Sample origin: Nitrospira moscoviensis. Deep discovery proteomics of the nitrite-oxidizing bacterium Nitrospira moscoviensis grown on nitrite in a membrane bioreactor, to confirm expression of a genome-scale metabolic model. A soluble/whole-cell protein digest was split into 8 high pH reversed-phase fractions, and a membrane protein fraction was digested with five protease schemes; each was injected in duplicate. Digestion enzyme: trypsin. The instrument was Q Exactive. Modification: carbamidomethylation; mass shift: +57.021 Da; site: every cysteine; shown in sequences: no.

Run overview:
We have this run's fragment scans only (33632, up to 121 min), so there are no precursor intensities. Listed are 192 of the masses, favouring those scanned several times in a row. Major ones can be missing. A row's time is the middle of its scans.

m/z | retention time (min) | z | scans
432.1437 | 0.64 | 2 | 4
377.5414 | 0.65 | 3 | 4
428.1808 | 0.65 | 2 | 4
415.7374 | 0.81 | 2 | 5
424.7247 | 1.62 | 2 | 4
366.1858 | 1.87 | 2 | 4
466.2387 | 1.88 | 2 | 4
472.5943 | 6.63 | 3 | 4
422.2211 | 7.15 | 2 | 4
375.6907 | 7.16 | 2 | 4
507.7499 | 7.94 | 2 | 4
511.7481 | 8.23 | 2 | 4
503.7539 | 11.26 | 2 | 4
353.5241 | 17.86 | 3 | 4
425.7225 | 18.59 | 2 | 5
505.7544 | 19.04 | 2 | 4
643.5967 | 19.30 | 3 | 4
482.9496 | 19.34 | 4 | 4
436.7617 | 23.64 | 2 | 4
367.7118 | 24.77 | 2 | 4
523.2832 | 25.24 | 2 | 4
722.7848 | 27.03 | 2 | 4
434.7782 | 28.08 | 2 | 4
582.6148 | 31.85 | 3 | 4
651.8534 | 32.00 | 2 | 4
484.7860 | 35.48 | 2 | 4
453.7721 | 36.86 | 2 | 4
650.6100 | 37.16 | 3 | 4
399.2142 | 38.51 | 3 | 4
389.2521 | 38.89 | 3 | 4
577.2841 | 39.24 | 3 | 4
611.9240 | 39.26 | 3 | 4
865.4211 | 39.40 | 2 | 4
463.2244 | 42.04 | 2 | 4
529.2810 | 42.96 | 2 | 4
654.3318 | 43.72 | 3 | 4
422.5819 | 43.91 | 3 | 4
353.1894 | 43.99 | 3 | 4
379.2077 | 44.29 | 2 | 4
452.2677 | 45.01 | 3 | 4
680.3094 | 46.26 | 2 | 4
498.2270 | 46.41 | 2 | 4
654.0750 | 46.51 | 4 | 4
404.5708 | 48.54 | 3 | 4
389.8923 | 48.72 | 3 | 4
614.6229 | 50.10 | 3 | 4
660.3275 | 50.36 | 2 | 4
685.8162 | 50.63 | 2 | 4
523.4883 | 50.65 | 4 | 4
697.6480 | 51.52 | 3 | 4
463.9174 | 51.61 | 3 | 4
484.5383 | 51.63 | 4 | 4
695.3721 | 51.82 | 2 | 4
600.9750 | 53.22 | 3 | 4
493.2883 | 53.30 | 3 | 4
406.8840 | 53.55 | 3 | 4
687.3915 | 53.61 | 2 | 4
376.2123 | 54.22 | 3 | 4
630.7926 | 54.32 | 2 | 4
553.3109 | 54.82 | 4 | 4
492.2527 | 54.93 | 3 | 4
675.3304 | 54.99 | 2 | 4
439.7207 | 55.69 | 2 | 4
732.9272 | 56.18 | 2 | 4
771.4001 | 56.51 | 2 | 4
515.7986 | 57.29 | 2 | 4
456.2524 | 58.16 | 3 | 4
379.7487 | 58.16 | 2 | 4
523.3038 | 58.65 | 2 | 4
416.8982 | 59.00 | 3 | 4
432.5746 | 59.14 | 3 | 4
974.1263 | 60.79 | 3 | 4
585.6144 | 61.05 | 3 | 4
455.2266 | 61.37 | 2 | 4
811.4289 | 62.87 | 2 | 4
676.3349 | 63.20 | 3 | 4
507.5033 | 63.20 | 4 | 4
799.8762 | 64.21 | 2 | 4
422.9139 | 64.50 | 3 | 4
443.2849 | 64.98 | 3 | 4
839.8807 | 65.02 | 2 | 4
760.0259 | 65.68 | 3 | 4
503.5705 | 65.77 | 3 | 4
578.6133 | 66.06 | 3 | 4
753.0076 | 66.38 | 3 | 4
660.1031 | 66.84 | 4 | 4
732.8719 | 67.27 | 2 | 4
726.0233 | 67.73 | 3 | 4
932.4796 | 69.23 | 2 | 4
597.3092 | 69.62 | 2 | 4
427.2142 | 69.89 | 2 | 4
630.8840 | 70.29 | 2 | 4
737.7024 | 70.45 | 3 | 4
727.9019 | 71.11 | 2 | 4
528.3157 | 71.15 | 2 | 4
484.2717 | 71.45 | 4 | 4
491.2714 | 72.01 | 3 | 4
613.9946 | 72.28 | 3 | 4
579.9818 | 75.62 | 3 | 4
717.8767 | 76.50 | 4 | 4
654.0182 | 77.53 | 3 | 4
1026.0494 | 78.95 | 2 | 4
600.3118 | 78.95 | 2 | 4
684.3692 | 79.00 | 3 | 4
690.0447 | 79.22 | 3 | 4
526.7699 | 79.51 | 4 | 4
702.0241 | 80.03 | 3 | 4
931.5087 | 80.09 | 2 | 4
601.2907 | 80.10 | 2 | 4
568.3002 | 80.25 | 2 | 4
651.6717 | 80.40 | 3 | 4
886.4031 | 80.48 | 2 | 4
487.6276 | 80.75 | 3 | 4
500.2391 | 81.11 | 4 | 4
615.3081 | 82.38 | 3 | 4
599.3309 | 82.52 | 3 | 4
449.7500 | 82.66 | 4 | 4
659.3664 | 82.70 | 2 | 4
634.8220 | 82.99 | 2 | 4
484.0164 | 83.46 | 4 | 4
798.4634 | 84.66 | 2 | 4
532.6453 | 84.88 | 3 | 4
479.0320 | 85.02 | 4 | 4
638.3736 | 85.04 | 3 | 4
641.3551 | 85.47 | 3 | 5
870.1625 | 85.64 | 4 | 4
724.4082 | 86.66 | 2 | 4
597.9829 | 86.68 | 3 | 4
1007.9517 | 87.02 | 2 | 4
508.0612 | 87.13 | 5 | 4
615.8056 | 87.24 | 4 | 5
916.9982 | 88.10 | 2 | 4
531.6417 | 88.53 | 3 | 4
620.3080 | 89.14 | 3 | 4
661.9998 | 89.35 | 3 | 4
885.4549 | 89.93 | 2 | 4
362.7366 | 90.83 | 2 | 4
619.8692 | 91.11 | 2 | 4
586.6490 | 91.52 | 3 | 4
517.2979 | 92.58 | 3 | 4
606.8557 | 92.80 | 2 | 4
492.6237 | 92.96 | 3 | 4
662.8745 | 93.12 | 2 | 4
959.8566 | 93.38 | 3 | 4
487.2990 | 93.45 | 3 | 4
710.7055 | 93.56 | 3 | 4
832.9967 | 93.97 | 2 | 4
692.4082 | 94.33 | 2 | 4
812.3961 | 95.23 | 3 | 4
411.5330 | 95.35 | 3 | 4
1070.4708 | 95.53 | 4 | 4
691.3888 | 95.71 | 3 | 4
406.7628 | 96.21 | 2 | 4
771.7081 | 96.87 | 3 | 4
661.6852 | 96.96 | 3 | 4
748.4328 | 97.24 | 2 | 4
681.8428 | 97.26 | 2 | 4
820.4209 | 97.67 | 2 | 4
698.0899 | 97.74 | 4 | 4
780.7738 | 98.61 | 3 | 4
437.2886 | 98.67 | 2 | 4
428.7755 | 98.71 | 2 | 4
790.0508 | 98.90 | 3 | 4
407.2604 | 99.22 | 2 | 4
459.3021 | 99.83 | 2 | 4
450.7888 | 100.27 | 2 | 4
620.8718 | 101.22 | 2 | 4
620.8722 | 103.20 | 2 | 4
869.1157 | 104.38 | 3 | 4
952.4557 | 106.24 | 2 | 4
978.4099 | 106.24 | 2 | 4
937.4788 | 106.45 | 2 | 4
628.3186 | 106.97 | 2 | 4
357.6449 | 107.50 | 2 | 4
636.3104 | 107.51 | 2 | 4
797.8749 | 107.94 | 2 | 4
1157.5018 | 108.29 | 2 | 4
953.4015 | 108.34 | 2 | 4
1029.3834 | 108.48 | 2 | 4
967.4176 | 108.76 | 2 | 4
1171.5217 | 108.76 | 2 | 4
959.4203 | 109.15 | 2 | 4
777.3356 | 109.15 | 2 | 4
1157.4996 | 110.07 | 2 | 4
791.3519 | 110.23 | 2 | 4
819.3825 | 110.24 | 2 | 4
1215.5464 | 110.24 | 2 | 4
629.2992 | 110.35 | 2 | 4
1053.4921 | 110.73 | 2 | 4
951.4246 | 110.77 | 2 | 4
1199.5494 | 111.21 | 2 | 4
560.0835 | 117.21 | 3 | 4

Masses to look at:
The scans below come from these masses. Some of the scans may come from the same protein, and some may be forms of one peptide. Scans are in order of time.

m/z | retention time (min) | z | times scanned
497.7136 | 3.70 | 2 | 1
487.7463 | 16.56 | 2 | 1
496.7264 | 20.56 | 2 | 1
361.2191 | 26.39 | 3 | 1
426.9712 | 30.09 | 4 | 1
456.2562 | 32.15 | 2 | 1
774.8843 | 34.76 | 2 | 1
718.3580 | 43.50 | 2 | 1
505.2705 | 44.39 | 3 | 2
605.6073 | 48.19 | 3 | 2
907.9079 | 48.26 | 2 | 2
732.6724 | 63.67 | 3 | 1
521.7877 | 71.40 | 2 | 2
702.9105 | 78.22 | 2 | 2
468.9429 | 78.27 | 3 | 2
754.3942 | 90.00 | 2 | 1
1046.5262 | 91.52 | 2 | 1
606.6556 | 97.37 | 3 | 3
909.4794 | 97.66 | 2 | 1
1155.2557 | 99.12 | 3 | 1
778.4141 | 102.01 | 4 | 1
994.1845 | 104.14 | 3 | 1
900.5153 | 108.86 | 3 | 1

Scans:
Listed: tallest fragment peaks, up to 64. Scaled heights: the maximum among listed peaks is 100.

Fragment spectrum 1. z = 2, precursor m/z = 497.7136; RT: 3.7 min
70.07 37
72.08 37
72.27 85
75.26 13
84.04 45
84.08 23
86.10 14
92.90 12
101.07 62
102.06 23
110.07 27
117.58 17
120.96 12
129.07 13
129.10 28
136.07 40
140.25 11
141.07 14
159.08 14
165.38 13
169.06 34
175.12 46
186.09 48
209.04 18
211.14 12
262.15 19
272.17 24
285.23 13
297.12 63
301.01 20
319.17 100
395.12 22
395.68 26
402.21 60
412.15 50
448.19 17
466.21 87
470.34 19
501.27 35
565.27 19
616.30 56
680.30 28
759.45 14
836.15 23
Best hit: EGQDVM(ox)GSR (confident, 99%)
Protein: Protein RecA (recA, A0A0K2GE94)
Fragment ions:
72.08 immonium V
84.04 immonium E-H2O
101.07 immonium Q
102.06 a1
159.08 a2
169.06 b2-H2O
175.12 y1
262.15 y2
297.12 b3-H2O
319.17 y3
395.68 y7-H2O^2
402.21 y4-CH4SO
412.15 b4-H2O
466.21 y4
501.27 y5-CH4SO
565.27 y5
616.30 y6-CH4SO
680.30 y6

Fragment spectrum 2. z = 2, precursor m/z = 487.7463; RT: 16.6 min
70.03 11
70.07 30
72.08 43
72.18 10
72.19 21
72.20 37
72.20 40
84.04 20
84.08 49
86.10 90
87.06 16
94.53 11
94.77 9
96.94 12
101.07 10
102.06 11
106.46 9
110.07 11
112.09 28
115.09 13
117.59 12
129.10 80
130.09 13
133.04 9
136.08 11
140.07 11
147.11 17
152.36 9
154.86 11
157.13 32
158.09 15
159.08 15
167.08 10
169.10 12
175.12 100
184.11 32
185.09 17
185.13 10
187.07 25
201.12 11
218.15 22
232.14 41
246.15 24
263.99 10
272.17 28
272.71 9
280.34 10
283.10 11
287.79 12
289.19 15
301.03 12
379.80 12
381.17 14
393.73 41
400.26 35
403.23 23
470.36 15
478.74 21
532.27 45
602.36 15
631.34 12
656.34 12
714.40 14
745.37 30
Best hit: QTNVELDR (confident, 99%)
Protein: histidine kinase (NITMOv2_1112, A0A0K2G9B4)
Fragment ions:
72.08 immonium V
84.04 immonium E-H2O
86.10 immonium L/I
87.06 immonium N
101.07 a1
102.06 immonium E
112.09 immonium R-NH3
158.09 y1-NH3
175.12 y1
403.23 y3
478.74 parent-H2O^2
532.27 y4
631.34 y5
745.37 y6

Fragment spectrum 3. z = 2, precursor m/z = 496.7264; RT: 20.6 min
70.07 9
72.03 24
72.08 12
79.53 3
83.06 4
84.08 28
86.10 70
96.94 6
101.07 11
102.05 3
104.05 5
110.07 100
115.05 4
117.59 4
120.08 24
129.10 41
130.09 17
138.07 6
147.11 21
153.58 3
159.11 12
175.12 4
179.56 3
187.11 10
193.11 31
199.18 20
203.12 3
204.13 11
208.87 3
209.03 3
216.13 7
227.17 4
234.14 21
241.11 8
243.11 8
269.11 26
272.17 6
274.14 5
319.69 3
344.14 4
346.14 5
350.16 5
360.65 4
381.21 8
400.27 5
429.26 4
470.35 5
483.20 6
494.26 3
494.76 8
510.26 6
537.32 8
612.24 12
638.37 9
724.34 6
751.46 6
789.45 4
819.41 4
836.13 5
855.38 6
Best hit: HMVDEFSK (confident, 99%)
Protein: histidine kinase (NITMOv2_1112, A0A0K2G9B4)
Fragment ions:
72.08 immonium V
84.08 immonium K-NH3
102.05 immonium E
104.05 immonium M
110.07 immonium H
120.08 immonium F
129.10 y1-H2O
130.09 y1-NH3
147.11 y1
216.13 y2-H2O
234.14 y2
241.11 a2
269.11 b2
344.14 internal VDE
346.14 internal MVD
350.16 b3-H2O
381.21 y3
483.20 b4
510.26 y4
612.24 b5
724.34 y6
855.38 y7

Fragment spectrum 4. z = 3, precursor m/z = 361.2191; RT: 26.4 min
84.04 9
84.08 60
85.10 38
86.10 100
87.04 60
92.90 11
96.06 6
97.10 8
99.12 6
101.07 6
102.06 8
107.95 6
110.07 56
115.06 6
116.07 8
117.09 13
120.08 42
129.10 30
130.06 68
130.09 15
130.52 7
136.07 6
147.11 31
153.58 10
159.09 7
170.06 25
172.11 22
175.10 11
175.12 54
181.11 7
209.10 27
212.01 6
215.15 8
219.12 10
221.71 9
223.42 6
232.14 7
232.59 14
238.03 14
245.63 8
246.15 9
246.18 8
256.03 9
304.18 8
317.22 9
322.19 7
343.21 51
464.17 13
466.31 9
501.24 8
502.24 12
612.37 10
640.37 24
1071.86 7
Best hit: LRELAGVPAR (probable, 90%)
Protein: Protein RecA (recA, A0A0K2GE94)
Fragment ions:
84.04 immonium E-H2O
86.10 immonium L/I
102.06 immonium E
172.11 y3^2
175.12 y1
246.15 y2
343.21 y3
640.37 b6

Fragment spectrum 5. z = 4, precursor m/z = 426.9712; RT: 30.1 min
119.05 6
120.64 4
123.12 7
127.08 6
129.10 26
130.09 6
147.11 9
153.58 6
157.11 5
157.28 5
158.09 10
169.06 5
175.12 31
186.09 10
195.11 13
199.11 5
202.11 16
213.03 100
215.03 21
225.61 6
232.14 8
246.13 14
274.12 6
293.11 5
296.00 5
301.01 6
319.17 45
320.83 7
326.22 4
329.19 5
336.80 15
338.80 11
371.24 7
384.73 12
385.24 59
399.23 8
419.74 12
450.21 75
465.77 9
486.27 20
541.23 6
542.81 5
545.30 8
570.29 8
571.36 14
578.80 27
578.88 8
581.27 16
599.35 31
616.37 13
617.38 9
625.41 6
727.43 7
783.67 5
Best hit: RIESIKEGQDVMGSR (confident, 99%)
Protein: Protein RecA (recA, A0A0K2GE94)
Fragment ions:
127.08 b2-NH3^2
157.11 y1-H2O
158.09 y1-NH3
175.12 y1
225.61 y4^2
319.17 y3
371.24 a3
399.23 b3
419.74 b7-H2O^2
450.21 y4
486.27 b4
570.29 b10-NH3^2
571.36 a5
578.80 b10^2
599.35 b5
727.43 b6

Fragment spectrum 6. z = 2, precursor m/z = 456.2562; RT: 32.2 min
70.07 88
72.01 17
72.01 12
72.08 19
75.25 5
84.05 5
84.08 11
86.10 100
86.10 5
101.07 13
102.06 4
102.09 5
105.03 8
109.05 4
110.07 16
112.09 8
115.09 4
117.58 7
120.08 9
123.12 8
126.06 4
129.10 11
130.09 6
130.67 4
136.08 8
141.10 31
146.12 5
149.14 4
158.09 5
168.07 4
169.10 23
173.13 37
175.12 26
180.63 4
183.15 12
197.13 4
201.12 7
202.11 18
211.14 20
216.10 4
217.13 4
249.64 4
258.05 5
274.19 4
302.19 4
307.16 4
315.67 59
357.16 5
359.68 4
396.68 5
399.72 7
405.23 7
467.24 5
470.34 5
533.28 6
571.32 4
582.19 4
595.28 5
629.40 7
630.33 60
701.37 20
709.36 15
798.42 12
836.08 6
Best hit: LPAPQMVR (confident, 99%)
Protein: histidine kinase (NITMOv2_1112, A0A0K2G9B4)
Fragment ions:
70.07 immonium P
72.08 immonium V
84.05 immonium Q-NH3
86.10 immonium L/I
101.07 immonium Q
112.09 immonium R-NH3
141.10 internal PA-CO
158.09 y1-NH3
169.10 internal PA
175.12 y1
183.15 a2
211.14 b2
274.19 y2
307.16 y5-NH3^2
315.67 y5^2
357.16 internal PQM
399.72 y7^2
405.23 y3
533.28 y4
630.33 y5
701.37 y6
798.42 y7

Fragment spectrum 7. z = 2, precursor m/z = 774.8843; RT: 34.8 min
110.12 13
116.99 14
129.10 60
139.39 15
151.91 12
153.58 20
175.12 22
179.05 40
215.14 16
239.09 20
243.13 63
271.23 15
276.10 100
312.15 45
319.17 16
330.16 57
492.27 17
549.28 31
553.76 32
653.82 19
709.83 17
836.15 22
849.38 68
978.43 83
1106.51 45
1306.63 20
Against scan 5, the neutral mass is about 156.10 Da lighter. The peaks in common include scan 5's y1 and y3. Shifted by that mass: that scan's b3 to 243.13 (b2 here), b4 to 330.16 (b3 here).
Best hit: IESIKEGQDVMGSR (confident, 99%)
Protein: Protein RecA (recA, A0A0K2GE94)
Fragment ions:
175.12 y1
215.14 a2
243.13 b2
276.10 internal MGS
312.15 b3-H2O
319.17 y3
330.16 b3
549.28 y5
553.76 y10^2
653.82 y12^2
709.83 y13-NH3^2
849.38 y8
978.43 y9
1106.51 y10
1306.63 y12

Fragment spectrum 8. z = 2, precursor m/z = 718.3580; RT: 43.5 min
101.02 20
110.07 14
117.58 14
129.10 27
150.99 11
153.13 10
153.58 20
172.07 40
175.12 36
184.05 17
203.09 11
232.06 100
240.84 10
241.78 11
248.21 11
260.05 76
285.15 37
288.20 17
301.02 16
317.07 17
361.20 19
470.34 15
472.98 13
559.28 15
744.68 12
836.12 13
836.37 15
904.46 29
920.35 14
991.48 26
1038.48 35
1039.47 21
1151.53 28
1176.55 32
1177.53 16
Best hit: NGIITTYNPSAER (probable, 90%)
Protein: histidine kinase (NITMOv2_1112, A0A0K2G9B4)
Fragment ions:
172.07 b2
175.12 y1
285.15 b3
559.28 y5
1038.48 y9

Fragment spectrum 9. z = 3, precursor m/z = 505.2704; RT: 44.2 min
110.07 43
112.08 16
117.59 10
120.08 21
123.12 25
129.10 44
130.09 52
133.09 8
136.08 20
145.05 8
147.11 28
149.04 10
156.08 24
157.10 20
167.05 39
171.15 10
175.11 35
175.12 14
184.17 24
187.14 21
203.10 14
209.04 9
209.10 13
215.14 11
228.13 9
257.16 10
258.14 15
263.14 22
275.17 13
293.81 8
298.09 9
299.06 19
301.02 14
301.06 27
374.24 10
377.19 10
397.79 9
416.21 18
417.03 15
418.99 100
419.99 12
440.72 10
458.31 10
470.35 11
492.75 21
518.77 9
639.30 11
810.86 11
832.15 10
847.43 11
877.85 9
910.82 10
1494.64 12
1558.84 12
Best hit: TTLTLHCIAEVQK (confident, 99%)
Protein: Protein RecA (recA, A0A0K2GE94)
Fragment ions:
110.07 immonium H
129.10 y1-H2O
130.09 y1-NH3
147.11 y1
175.11 a2
203.10 b2
258.14 y2-NH3
275.17 y2
374.24 y3
492.75 y8^2
847.43 y7

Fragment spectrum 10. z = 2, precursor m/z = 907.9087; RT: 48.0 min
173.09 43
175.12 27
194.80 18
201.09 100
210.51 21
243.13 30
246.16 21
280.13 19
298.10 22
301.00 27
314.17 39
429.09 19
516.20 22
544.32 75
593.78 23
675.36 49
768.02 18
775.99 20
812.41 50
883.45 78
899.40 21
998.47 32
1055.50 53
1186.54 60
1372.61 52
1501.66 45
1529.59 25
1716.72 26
Best hit: AEIEGEMGDAHMGLQAR (confident, 99%)
Protein: Protein RecA (recA, A0A0K2GE94)
Fragment ions:
173.09 a2
175.12 y1
201.09 b2
243.13 internal EI
246.16 y2
314.17 b3
544.32 y5
593.78 y11^2
675.36 y6
812.41 y7
883.45 y8
899.40 parent-NH3^2
998.47 y9
1055.50 y10
1186.54 y11
1372.61 y13
1501.66 y14

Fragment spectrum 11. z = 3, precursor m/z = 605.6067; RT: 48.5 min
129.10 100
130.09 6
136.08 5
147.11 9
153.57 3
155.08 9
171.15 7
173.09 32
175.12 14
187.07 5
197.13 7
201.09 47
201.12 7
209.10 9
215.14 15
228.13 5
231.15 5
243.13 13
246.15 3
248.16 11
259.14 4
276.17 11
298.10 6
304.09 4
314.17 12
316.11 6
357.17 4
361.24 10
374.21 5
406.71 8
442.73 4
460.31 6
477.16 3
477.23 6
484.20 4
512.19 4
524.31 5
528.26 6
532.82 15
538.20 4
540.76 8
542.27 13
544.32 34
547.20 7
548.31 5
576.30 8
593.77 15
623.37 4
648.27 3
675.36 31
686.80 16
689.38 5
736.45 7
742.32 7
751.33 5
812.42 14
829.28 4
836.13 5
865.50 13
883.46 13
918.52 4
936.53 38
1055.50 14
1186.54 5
The same neutral mass as scan 10, at another charge and at about the same time. The peaks in common include that scan's y2, y5, y6, y7, y8, y10, y11 and y11^2.
Best hit: AEIEGEMGDAHMGLQAR (confident, 99%)
Protein: Protein RecA (recA, A0A0K2GE94)
Fragment ions:
173.09 a2
175.12 y1
201.09 b2
246.15 y2
298.10 internal EGE-H2O
304.09 internal MGD
314.17 b3
316.11 internal EGE
374.21 y3
406.71 y7^2
528.26 y10^2
544.32 y5
593.77 y11^2
675.36 y6
686.80 y13^2
751.33 y14^2
812.42 y7
883.46 y8
1055.50 y10
1186.54 y11
Probable co-eluting peptide: FKAEIYVLTK [z=2] - y1 147.11, y2 248.16, b2 276.17, y3 361.24, y4 460.31, y5 623.37, y6 736.45, y7 865.50, y8 936.53

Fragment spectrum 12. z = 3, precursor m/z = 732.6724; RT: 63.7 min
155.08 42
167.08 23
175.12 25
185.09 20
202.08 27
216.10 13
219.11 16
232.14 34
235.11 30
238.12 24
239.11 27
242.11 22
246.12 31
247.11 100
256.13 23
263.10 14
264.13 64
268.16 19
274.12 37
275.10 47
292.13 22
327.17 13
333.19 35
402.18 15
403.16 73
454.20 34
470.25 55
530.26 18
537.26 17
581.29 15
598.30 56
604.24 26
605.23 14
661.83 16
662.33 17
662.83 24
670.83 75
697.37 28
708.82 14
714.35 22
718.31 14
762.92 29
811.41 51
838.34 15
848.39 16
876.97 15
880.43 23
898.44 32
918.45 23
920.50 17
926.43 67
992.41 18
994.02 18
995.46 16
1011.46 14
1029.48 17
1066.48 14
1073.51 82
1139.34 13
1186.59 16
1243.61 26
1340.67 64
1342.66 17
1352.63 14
Best hit: QYQSDFSPGLFDNVQHTGR (confident, 99%)
Protein: Porin (NITMOv2_3414, A0A0K2GFS7)
Fragment ions:
155.08 internal PG
167.08 internal SP-H2O
175.12 y1
185.09 internal SP
216.10 internal QS
232.14 y2
235.11 internal FS
239.11 internal HT
242.11 internal SPG
263.10 internal DF
264.13 a2
268.16 internal PGL
274.12 b2-H2O
275.10 b2-NH3
292.13 b2
333.19 y3
402.18 b3-H2O
403.16 b3-NH3
470.25 y4
530.26 internal PGLFD
537.26 y9^2
598.30 y5
604.24 b5-H2O
661.83 y12-H2O^2
662.33 y12-NH3^2
662.83 y12-NH3^2 isotope
670.83 y12^2
697.37 y6
714.35 y13^2
811.41 y7
838.34 b7-H2O
926.43 y8
992.41 b9-H2O
1011.46 b18^2
1073.51 y9
1186.59 y10
1243.61 y11
1340.67 y12

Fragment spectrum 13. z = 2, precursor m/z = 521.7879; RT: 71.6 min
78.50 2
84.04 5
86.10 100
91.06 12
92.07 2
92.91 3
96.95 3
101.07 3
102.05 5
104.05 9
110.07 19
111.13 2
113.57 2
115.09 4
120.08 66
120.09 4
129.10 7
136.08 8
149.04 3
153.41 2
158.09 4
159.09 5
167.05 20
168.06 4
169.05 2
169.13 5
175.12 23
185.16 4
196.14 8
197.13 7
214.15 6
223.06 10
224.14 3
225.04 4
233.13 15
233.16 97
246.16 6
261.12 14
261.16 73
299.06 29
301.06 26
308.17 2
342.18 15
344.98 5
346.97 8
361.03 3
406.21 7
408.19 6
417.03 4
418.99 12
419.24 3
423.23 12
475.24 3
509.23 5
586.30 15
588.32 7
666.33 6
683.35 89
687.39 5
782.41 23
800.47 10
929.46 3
Best hit: LFVPYFTR (confident, 99%)
Protein: histidine kinase (NITMOv2_1112, A0A0K2G9B4)
Fragment ions:
86.10 immonium L/I
120.08 immonium F
136.08 immonium Y
158.09 y1-NH3
169.13 internal VP-CO
175.12 y1
197.13 internal VP
233.13 internal PY-CO
233.16 a2
261.12 internal PY
261.16 b2
342.18 y5^2
406.21 y3-NH3
408.19 internal PYF
423.23 y3
509.23 internal PYFT
586.30 y4
666.33 y5-NH3
683.35 y5
782.41 y6

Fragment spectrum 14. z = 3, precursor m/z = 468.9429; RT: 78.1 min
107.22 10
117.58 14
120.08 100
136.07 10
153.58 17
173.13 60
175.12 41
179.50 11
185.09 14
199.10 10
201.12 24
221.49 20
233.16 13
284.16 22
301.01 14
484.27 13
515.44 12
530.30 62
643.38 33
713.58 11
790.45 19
Best hit: SLTTVIFINQIR (probable, 90%)
Protein: Protein RecA (recA, A0A0K2GE94)
Fragment ions:
120.08 immonium F
173.13 a2
175.12 y1
201.12 b2
284.16 b3-H2O
484.27 b5-H2O
530.30 y4
643.38 y5
790.45 y6

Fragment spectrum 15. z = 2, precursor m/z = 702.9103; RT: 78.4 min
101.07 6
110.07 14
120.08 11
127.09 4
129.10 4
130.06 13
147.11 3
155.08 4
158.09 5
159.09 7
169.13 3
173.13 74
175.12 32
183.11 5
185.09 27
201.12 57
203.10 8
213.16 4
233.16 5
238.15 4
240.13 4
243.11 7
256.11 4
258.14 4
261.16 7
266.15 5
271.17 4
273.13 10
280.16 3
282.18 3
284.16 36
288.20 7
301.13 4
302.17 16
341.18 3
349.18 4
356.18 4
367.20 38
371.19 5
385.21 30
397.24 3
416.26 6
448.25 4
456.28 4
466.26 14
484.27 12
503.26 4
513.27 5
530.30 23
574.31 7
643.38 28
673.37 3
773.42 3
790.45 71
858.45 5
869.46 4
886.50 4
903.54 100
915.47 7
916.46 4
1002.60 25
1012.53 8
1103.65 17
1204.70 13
The same neutral mass as scan 14, in a different charge state and at about the same time. Recurring here: scan 14's b2, y1, y4, y5 and y6.
Best hit: SLTTVIFINQIR (confident, 99%)
Protein: Protein RecA (recA, A0A0K2GE94)
Fragment ions:
101.07 immonium Q
120.08 immonium F
158.09 y1-NH3
173.13 a2
175.12 y1
183.11 b2-H2O
185.09 internal TT-H2O
201.12 b2
203.10 internal TT
213.16 internal VI
233.16 internal IF-CO
243.11 internal NQ
261.16 internal IF
271.17 y2-NH3
284.16 b3-H2O
288.20 y2
302.17 b3
385.21 b4-H2O
416.26 y3
484.27 b5-H2O
503.26 internal FINQ
513.27 y4-NH3
530.30 y4
643.38 y5
773.42 y6-NH3
790.45 y6
903.54 y7
1002.60 y8
1103.65 y9
1204.70 y10

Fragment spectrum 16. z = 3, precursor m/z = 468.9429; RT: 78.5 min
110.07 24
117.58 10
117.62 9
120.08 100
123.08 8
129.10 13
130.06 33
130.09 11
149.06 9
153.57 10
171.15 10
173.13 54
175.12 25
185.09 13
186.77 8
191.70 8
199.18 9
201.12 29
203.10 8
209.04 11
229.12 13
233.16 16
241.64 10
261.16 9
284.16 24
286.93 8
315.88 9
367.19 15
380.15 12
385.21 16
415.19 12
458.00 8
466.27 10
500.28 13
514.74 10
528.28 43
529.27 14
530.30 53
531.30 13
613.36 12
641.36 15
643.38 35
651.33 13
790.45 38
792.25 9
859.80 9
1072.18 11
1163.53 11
Same precursor as scan 14 and at about the same time. Recurring here: scan 14's b2, y1, y4, y5 and y6.
Best hit: SLTTVIFINQIR (probable, 90%)
Protein: Protein RecA (recA, A0A0K2GE94)
Fragment ions:
120.08 immonium F
173.13 a2
175.12 y1
185.09 internal TT-H2O
201.12 b2
203.10 internal TT
233.16 internal IF-CO
261.16 internal IF
284.16 b3-H2O
385.21 b4-H2O
530.30 y4
643.38 y5
790.45 y6

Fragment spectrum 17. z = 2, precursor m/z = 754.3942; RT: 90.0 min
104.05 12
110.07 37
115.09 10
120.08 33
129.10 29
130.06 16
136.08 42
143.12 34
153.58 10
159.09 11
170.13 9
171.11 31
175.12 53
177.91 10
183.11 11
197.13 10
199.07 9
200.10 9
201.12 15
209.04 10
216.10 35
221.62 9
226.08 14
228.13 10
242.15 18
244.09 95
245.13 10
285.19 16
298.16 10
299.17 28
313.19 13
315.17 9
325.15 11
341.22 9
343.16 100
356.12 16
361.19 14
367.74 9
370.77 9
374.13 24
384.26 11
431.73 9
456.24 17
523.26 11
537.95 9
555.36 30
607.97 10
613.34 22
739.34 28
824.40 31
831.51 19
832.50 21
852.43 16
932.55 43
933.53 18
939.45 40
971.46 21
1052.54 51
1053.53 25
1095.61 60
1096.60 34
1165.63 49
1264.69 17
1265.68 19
Best hit: NEVILSLSQYWR (confident, 99%)
Protein: Porin (NITMOv2_3414, A0A0K2GFS7)
Fragment ions:
136.08 immonium Y
159.09 immonium W
175.12 y1
183.11 internal LS-H2O
201.12 internal LS
216.10 a2
226.08 b2-H2O
244.09 b2
315.17 a3
325.15 b3-H2O
343.16 b3
361.19 y2
456.24 b4
739.34 y5
852.43 y6
939.45 y7
1052.54 y8
1165.63 y9
1264.69 y10
Probable co-eluting peptide: VAAGIYTYLPLGLR [z=2] - b2 171.11, b3 242.15, b4 299.17, y5 555.36, y9 1095.61

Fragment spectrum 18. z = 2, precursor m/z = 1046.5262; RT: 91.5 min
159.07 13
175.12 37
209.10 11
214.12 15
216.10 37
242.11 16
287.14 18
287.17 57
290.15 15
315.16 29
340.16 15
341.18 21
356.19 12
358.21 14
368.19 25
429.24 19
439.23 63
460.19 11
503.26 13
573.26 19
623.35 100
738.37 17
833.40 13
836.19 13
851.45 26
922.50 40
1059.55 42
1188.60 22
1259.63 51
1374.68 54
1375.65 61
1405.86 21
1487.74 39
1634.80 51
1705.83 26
Best hit: TGGVAAFIDAEHALDLTYAR as its M+1 isotope (confident, 99%)
Protein: Protein RecA (recA, A0A0K2GE94)
Fragment ions:
159.07 b2
175.12 y1
209.10 internal HA
214.12 internal GGV
216.10 b3
287.17 a4
290.15 internal AAF
315.16 b4
368.19 b5-H2O
439.23 b6-H2O
623.35 y5
738.37 y6
851.45 y7
922.50 y8
1059.55 y9
1188.60 y10
1259.63 y11
1374.68 y12
1487.74 y13
1634.80 y14
1705.83 y15

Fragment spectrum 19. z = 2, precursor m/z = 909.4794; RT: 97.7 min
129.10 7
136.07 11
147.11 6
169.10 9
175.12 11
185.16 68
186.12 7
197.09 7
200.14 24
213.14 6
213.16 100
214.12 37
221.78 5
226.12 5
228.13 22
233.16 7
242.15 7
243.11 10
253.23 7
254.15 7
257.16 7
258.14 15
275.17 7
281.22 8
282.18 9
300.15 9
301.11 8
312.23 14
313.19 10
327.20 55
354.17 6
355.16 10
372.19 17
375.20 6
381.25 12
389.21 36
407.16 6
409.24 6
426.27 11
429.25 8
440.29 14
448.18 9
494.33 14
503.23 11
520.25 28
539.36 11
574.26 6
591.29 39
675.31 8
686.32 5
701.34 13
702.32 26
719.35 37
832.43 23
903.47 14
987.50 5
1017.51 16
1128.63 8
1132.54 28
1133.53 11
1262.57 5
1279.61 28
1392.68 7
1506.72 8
Best hit: VLVNLFDNAIQAMNQK (confident, 99%)
Protein: histidine kinase (NITMOv2_1112, A0A0K2G9B4)
Fragment ions:
129.10 y1-H2O
147.11 y1
185.16 a2
186.12 internal VN-CO
200.14 internal NL-CO
213.16 b2
214.12 internal VN
228.13 internal NL
242.15 internal IQ
243.11 internal NQ
257.16 y2-H2O
258.14 y2-NH3
275.17 y2
301.11 internal DNA
312.23 b3
313.19 internal AIQ
327.20 internal LVN
372.19 y3-NH3
375.20 internal NLF
389.21 y3
409.24 b4-NH3
426.27 b4
440.29 internal LVNL
448.18 internal FDNA
503.23 y4-NH3
520.25 y4
539.36 b5
574.26 y5-NH3
591.29 y5
702.32 y6-NH3
719.35 y6
832.43 y7
903.47 y8
1017.51 y9
1132.54 y10
1262.57 y11-NH3
1279.61 y11
1392.68 y12
1506.72 y13

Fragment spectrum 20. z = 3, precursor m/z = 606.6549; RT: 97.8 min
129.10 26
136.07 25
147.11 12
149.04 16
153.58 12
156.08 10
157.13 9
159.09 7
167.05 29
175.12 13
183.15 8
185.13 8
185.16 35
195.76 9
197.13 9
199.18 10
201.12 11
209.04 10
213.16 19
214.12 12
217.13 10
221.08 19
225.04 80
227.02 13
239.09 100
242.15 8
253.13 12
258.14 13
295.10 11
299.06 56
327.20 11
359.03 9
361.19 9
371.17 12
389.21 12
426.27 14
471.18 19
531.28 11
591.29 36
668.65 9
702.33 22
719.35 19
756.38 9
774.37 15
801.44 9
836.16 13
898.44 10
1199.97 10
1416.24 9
Same neutral mass as scan 19, in a different charge state and at about the same time. Shared peaks include that scan's b2, b4, y1, y3, y5 and y6.
Best hit: VLVNLFDNAIQAMNQK (probable, 90%)
Protein: histidine kinase (NITMOv2_1112, A0A0K2G9B4)
Fragment ions:
129.10 y1-H2O
147.11 y1
185.16 a2
213.16 b2
258.14 y2-NH3
327.20 internal LVN
389.21 y3
426.27 b4
591.29 y5
702.33 y6-NH3
719.35 y6
801.44 b7

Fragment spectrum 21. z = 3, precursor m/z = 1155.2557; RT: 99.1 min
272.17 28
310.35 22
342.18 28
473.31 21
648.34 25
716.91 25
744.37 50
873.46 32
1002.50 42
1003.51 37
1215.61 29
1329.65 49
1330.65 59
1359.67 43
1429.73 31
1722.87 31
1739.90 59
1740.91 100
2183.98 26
Best hit: unknown

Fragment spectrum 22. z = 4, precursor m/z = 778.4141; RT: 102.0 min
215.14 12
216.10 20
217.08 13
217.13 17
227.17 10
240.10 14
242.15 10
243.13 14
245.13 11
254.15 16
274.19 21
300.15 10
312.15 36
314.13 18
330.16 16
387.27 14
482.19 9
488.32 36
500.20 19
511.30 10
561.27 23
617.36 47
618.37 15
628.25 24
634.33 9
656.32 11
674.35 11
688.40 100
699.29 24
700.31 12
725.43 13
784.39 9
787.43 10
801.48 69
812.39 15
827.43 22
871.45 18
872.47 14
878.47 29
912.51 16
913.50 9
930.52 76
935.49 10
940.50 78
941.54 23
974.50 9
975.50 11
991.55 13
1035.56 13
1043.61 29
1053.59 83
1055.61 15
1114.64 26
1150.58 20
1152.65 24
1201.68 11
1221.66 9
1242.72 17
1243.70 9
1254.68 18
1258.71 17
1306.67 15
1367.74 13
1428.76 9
Best hit: KLGVQADDLLVSQPDTGEQALEIAETLVR as its M+2 isotope (confident, 99%)
Protein: Protein RecA (recA, A0A0K2GE94)
Fragment ions:
215.14 internal TL
216.10 internal SQ
217.08 internal DT
227.17 internal LL
243.13 internal LE
274.19 y2
314.13 internal PDT
387.27 y3
488.32 y4
500.20 internal PDTGE
617.36 y5
628.25 internal PDTGEQ
688.40 y6
801.48 y7
827.43 b8
871.45 y16^2
912.51 y8-H2O
913.50 y8-NH3
930.52 y8
940.50 b9
1043.61 y9
1053.59 b10
1114.64 y10
1152.65 b11
1221.66 b12-H2O
1367.74 b13
1428.76 y13

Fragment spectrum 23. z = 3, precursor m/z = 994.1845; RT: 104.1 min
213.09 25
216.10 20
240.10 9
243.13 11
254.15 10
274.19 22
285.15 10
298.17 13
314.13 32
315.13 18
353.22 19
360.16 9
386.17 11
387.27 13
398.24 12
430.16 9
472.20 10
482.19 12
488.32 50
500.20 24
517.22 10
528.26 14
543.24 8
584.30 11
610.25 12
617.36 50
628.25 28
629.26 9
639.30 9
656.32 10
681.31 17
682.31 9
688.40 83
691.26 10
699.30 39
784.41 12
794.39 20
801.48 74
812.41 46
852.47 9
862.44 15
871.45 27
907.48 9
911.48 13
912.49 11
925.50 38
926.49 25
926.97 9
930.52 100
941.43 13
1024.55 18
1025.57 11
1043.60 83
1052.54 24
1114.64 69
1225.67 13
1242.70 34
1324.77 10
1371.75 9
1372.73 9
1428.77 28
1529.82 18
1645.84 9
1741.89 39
Best hit: LGVQADDLLVSQPDTGEQALEIAETLVR (confident, 99%)
Protein: Protein RecA (recA, A0A0K2GE94)
Fragment ions:
213.09 internal PD
216.10 internal SQ
243.13 internal LE
274.19 y2
285.15 internal GVQ
314.13 internal PDT
315.13 internal QAD
386.17 internal GEQA
387.27 y3
398.24 b4
430.16 internal QADD
488.32 y4
500.20 internal PDTGE
584.30 b6
617.36 y5
681.31 b7-H2O
682.31 b7-NH3
688.40 y6
801.48 y7
812.41 b8
862.44 y16-H2O^2
871.45 y16^2
907.48 b9-H2O
925.50 b9
926.97 y17-NH3^2
930.52 y8
1024.55 b10
1043.60 y9
1114.64 y10
1225.67 y11-NH3
1242.70 y11
1371.75 y12
1428.77 y13
1529.82 y14
1741.89 y16

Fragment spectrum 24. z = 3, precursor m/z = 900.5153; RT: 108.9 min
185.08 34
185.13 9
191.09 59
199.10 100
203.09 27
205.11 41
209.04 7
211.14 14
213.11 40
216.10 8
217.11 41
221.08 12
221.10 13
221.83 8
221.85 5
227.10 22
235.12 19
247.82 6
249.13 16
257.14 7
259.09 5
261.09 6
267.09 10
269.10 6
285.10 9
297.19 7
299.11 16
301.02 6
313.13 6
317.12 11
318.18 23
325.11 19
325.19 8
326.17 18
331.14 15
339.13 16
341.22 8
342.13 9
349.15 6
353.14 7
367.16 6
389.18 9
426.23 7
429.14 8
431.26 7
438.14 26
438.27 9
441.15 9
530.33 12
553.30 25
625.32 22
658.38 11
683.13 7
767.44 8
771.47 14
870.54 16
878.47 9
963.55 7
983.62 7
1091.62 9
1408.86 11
Best hit: ALDPEVPAGVLDLPISQLVLQVINGK as its M+1 isotope (probable, 90%)
Protein: histidine kinase (NITMOv2_1112, A0A0K2G9B4)
Fragment ions:
185.13 b2
318.18 y3
431.26 y4
530.33 y5
625.32 b6
658.38 y6
771.47 y7
870.54 y8
983.62 y9
1408.86 y13

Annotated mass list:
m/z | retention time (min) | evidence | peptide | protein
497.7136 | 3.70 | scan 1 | EGQDVM(ox)GSR | recA
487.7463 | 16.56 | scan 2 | QTNVELDR | histidine kinase (A0A0K2G9B4)
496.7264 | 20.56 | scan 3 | HMVDEFSK | histidine kinase (A0A0K2G9B4)
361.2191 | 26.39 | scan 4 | LRELAGVPAR | recA
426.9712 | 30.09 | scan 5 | RIESIKEGQDVMGSR | recA
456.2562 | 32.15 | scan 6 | LPAPQMVR | histidine kinase (A0A0K2G9B4)
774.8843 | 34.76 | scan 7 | IESIKEGQDVMGSR | recA
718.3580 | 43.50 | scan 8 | NGIITTYNPSAER | histidine kinase (A0A0K2G9B4)
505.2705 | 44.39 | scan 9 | TTLTLHCIAEVQK | recA
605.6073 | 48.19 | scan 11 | AEIEGEMGDAHMGLQAR | recA
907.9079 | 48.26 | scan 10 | AEIEGEMGDAHMGLQAR | recA
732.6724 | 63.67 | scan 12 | QYQSDFSPGLFDNVQHTGR | Porin (A0A0K2GFS7)
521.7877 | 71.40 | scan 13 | LFVPYFTR | histidine kinase (A0A0K2G9B4)
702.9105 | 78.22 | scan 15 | SLTTVIFINQIR | recA
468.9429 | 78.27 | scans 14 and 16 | SLTTVIFINQIR | recA
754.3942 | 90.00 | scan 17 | NEVILSLSQYWR | Porin (A0A0K2GFS7)
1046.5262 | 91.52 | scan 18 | TGGVAAFIDAEHALDLTYAR as its M+1 isotope | recA
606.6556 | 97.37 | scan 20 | VLVNLFDNAIQAMNQK | histidine kinase (A0A0K2G9B4)
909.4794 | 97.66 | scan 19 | VLVNLFDNAIQAMNQK | histidine kinase (A0A0K2G9B4)
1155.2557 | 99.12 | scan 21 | not assigned | -
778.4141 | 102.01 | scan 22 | KLGVQADDLLVSQPDTGEQALEIAETLVR as its M+2 isotope | recA
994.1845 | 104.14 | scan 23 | LGVQADDLLVSQPDTGEQALEIAETLVR | recA
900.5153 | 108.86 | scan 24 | ALDPEVPAGVLDLPISQLVLQVINGK as its M+1 isotope | histidine kinase (A0A0K2G9B4)

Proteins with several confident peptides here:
- Scans 1, 4, 5, 7, 9, 10, 11, 14, 15, 16, 18, 22 and 23: 10 peptides of Protein RecA (recA, A0A0K2GE94). These scans cover residues 75-136, 155-171, 187-198, 229-243 and 325-334 of its 357 residues.
- Scans 2, 3, 6, 8, 13, 19, 20 and 24: 7 peptides of histidine kinase (NITMOv2_1112, A0A0K2G9B4). These scans cover residues 236-261, 420-427, 449-461, 609-616, 620-627, 671-686 and 721-728 of its 769 residues.
- Scans 12 and 17: 2 peptides of Porin (NITMOv2_3414, A0A0K2GFS7). These scans cover residues 268-286 and 480-491 of its 491 residues.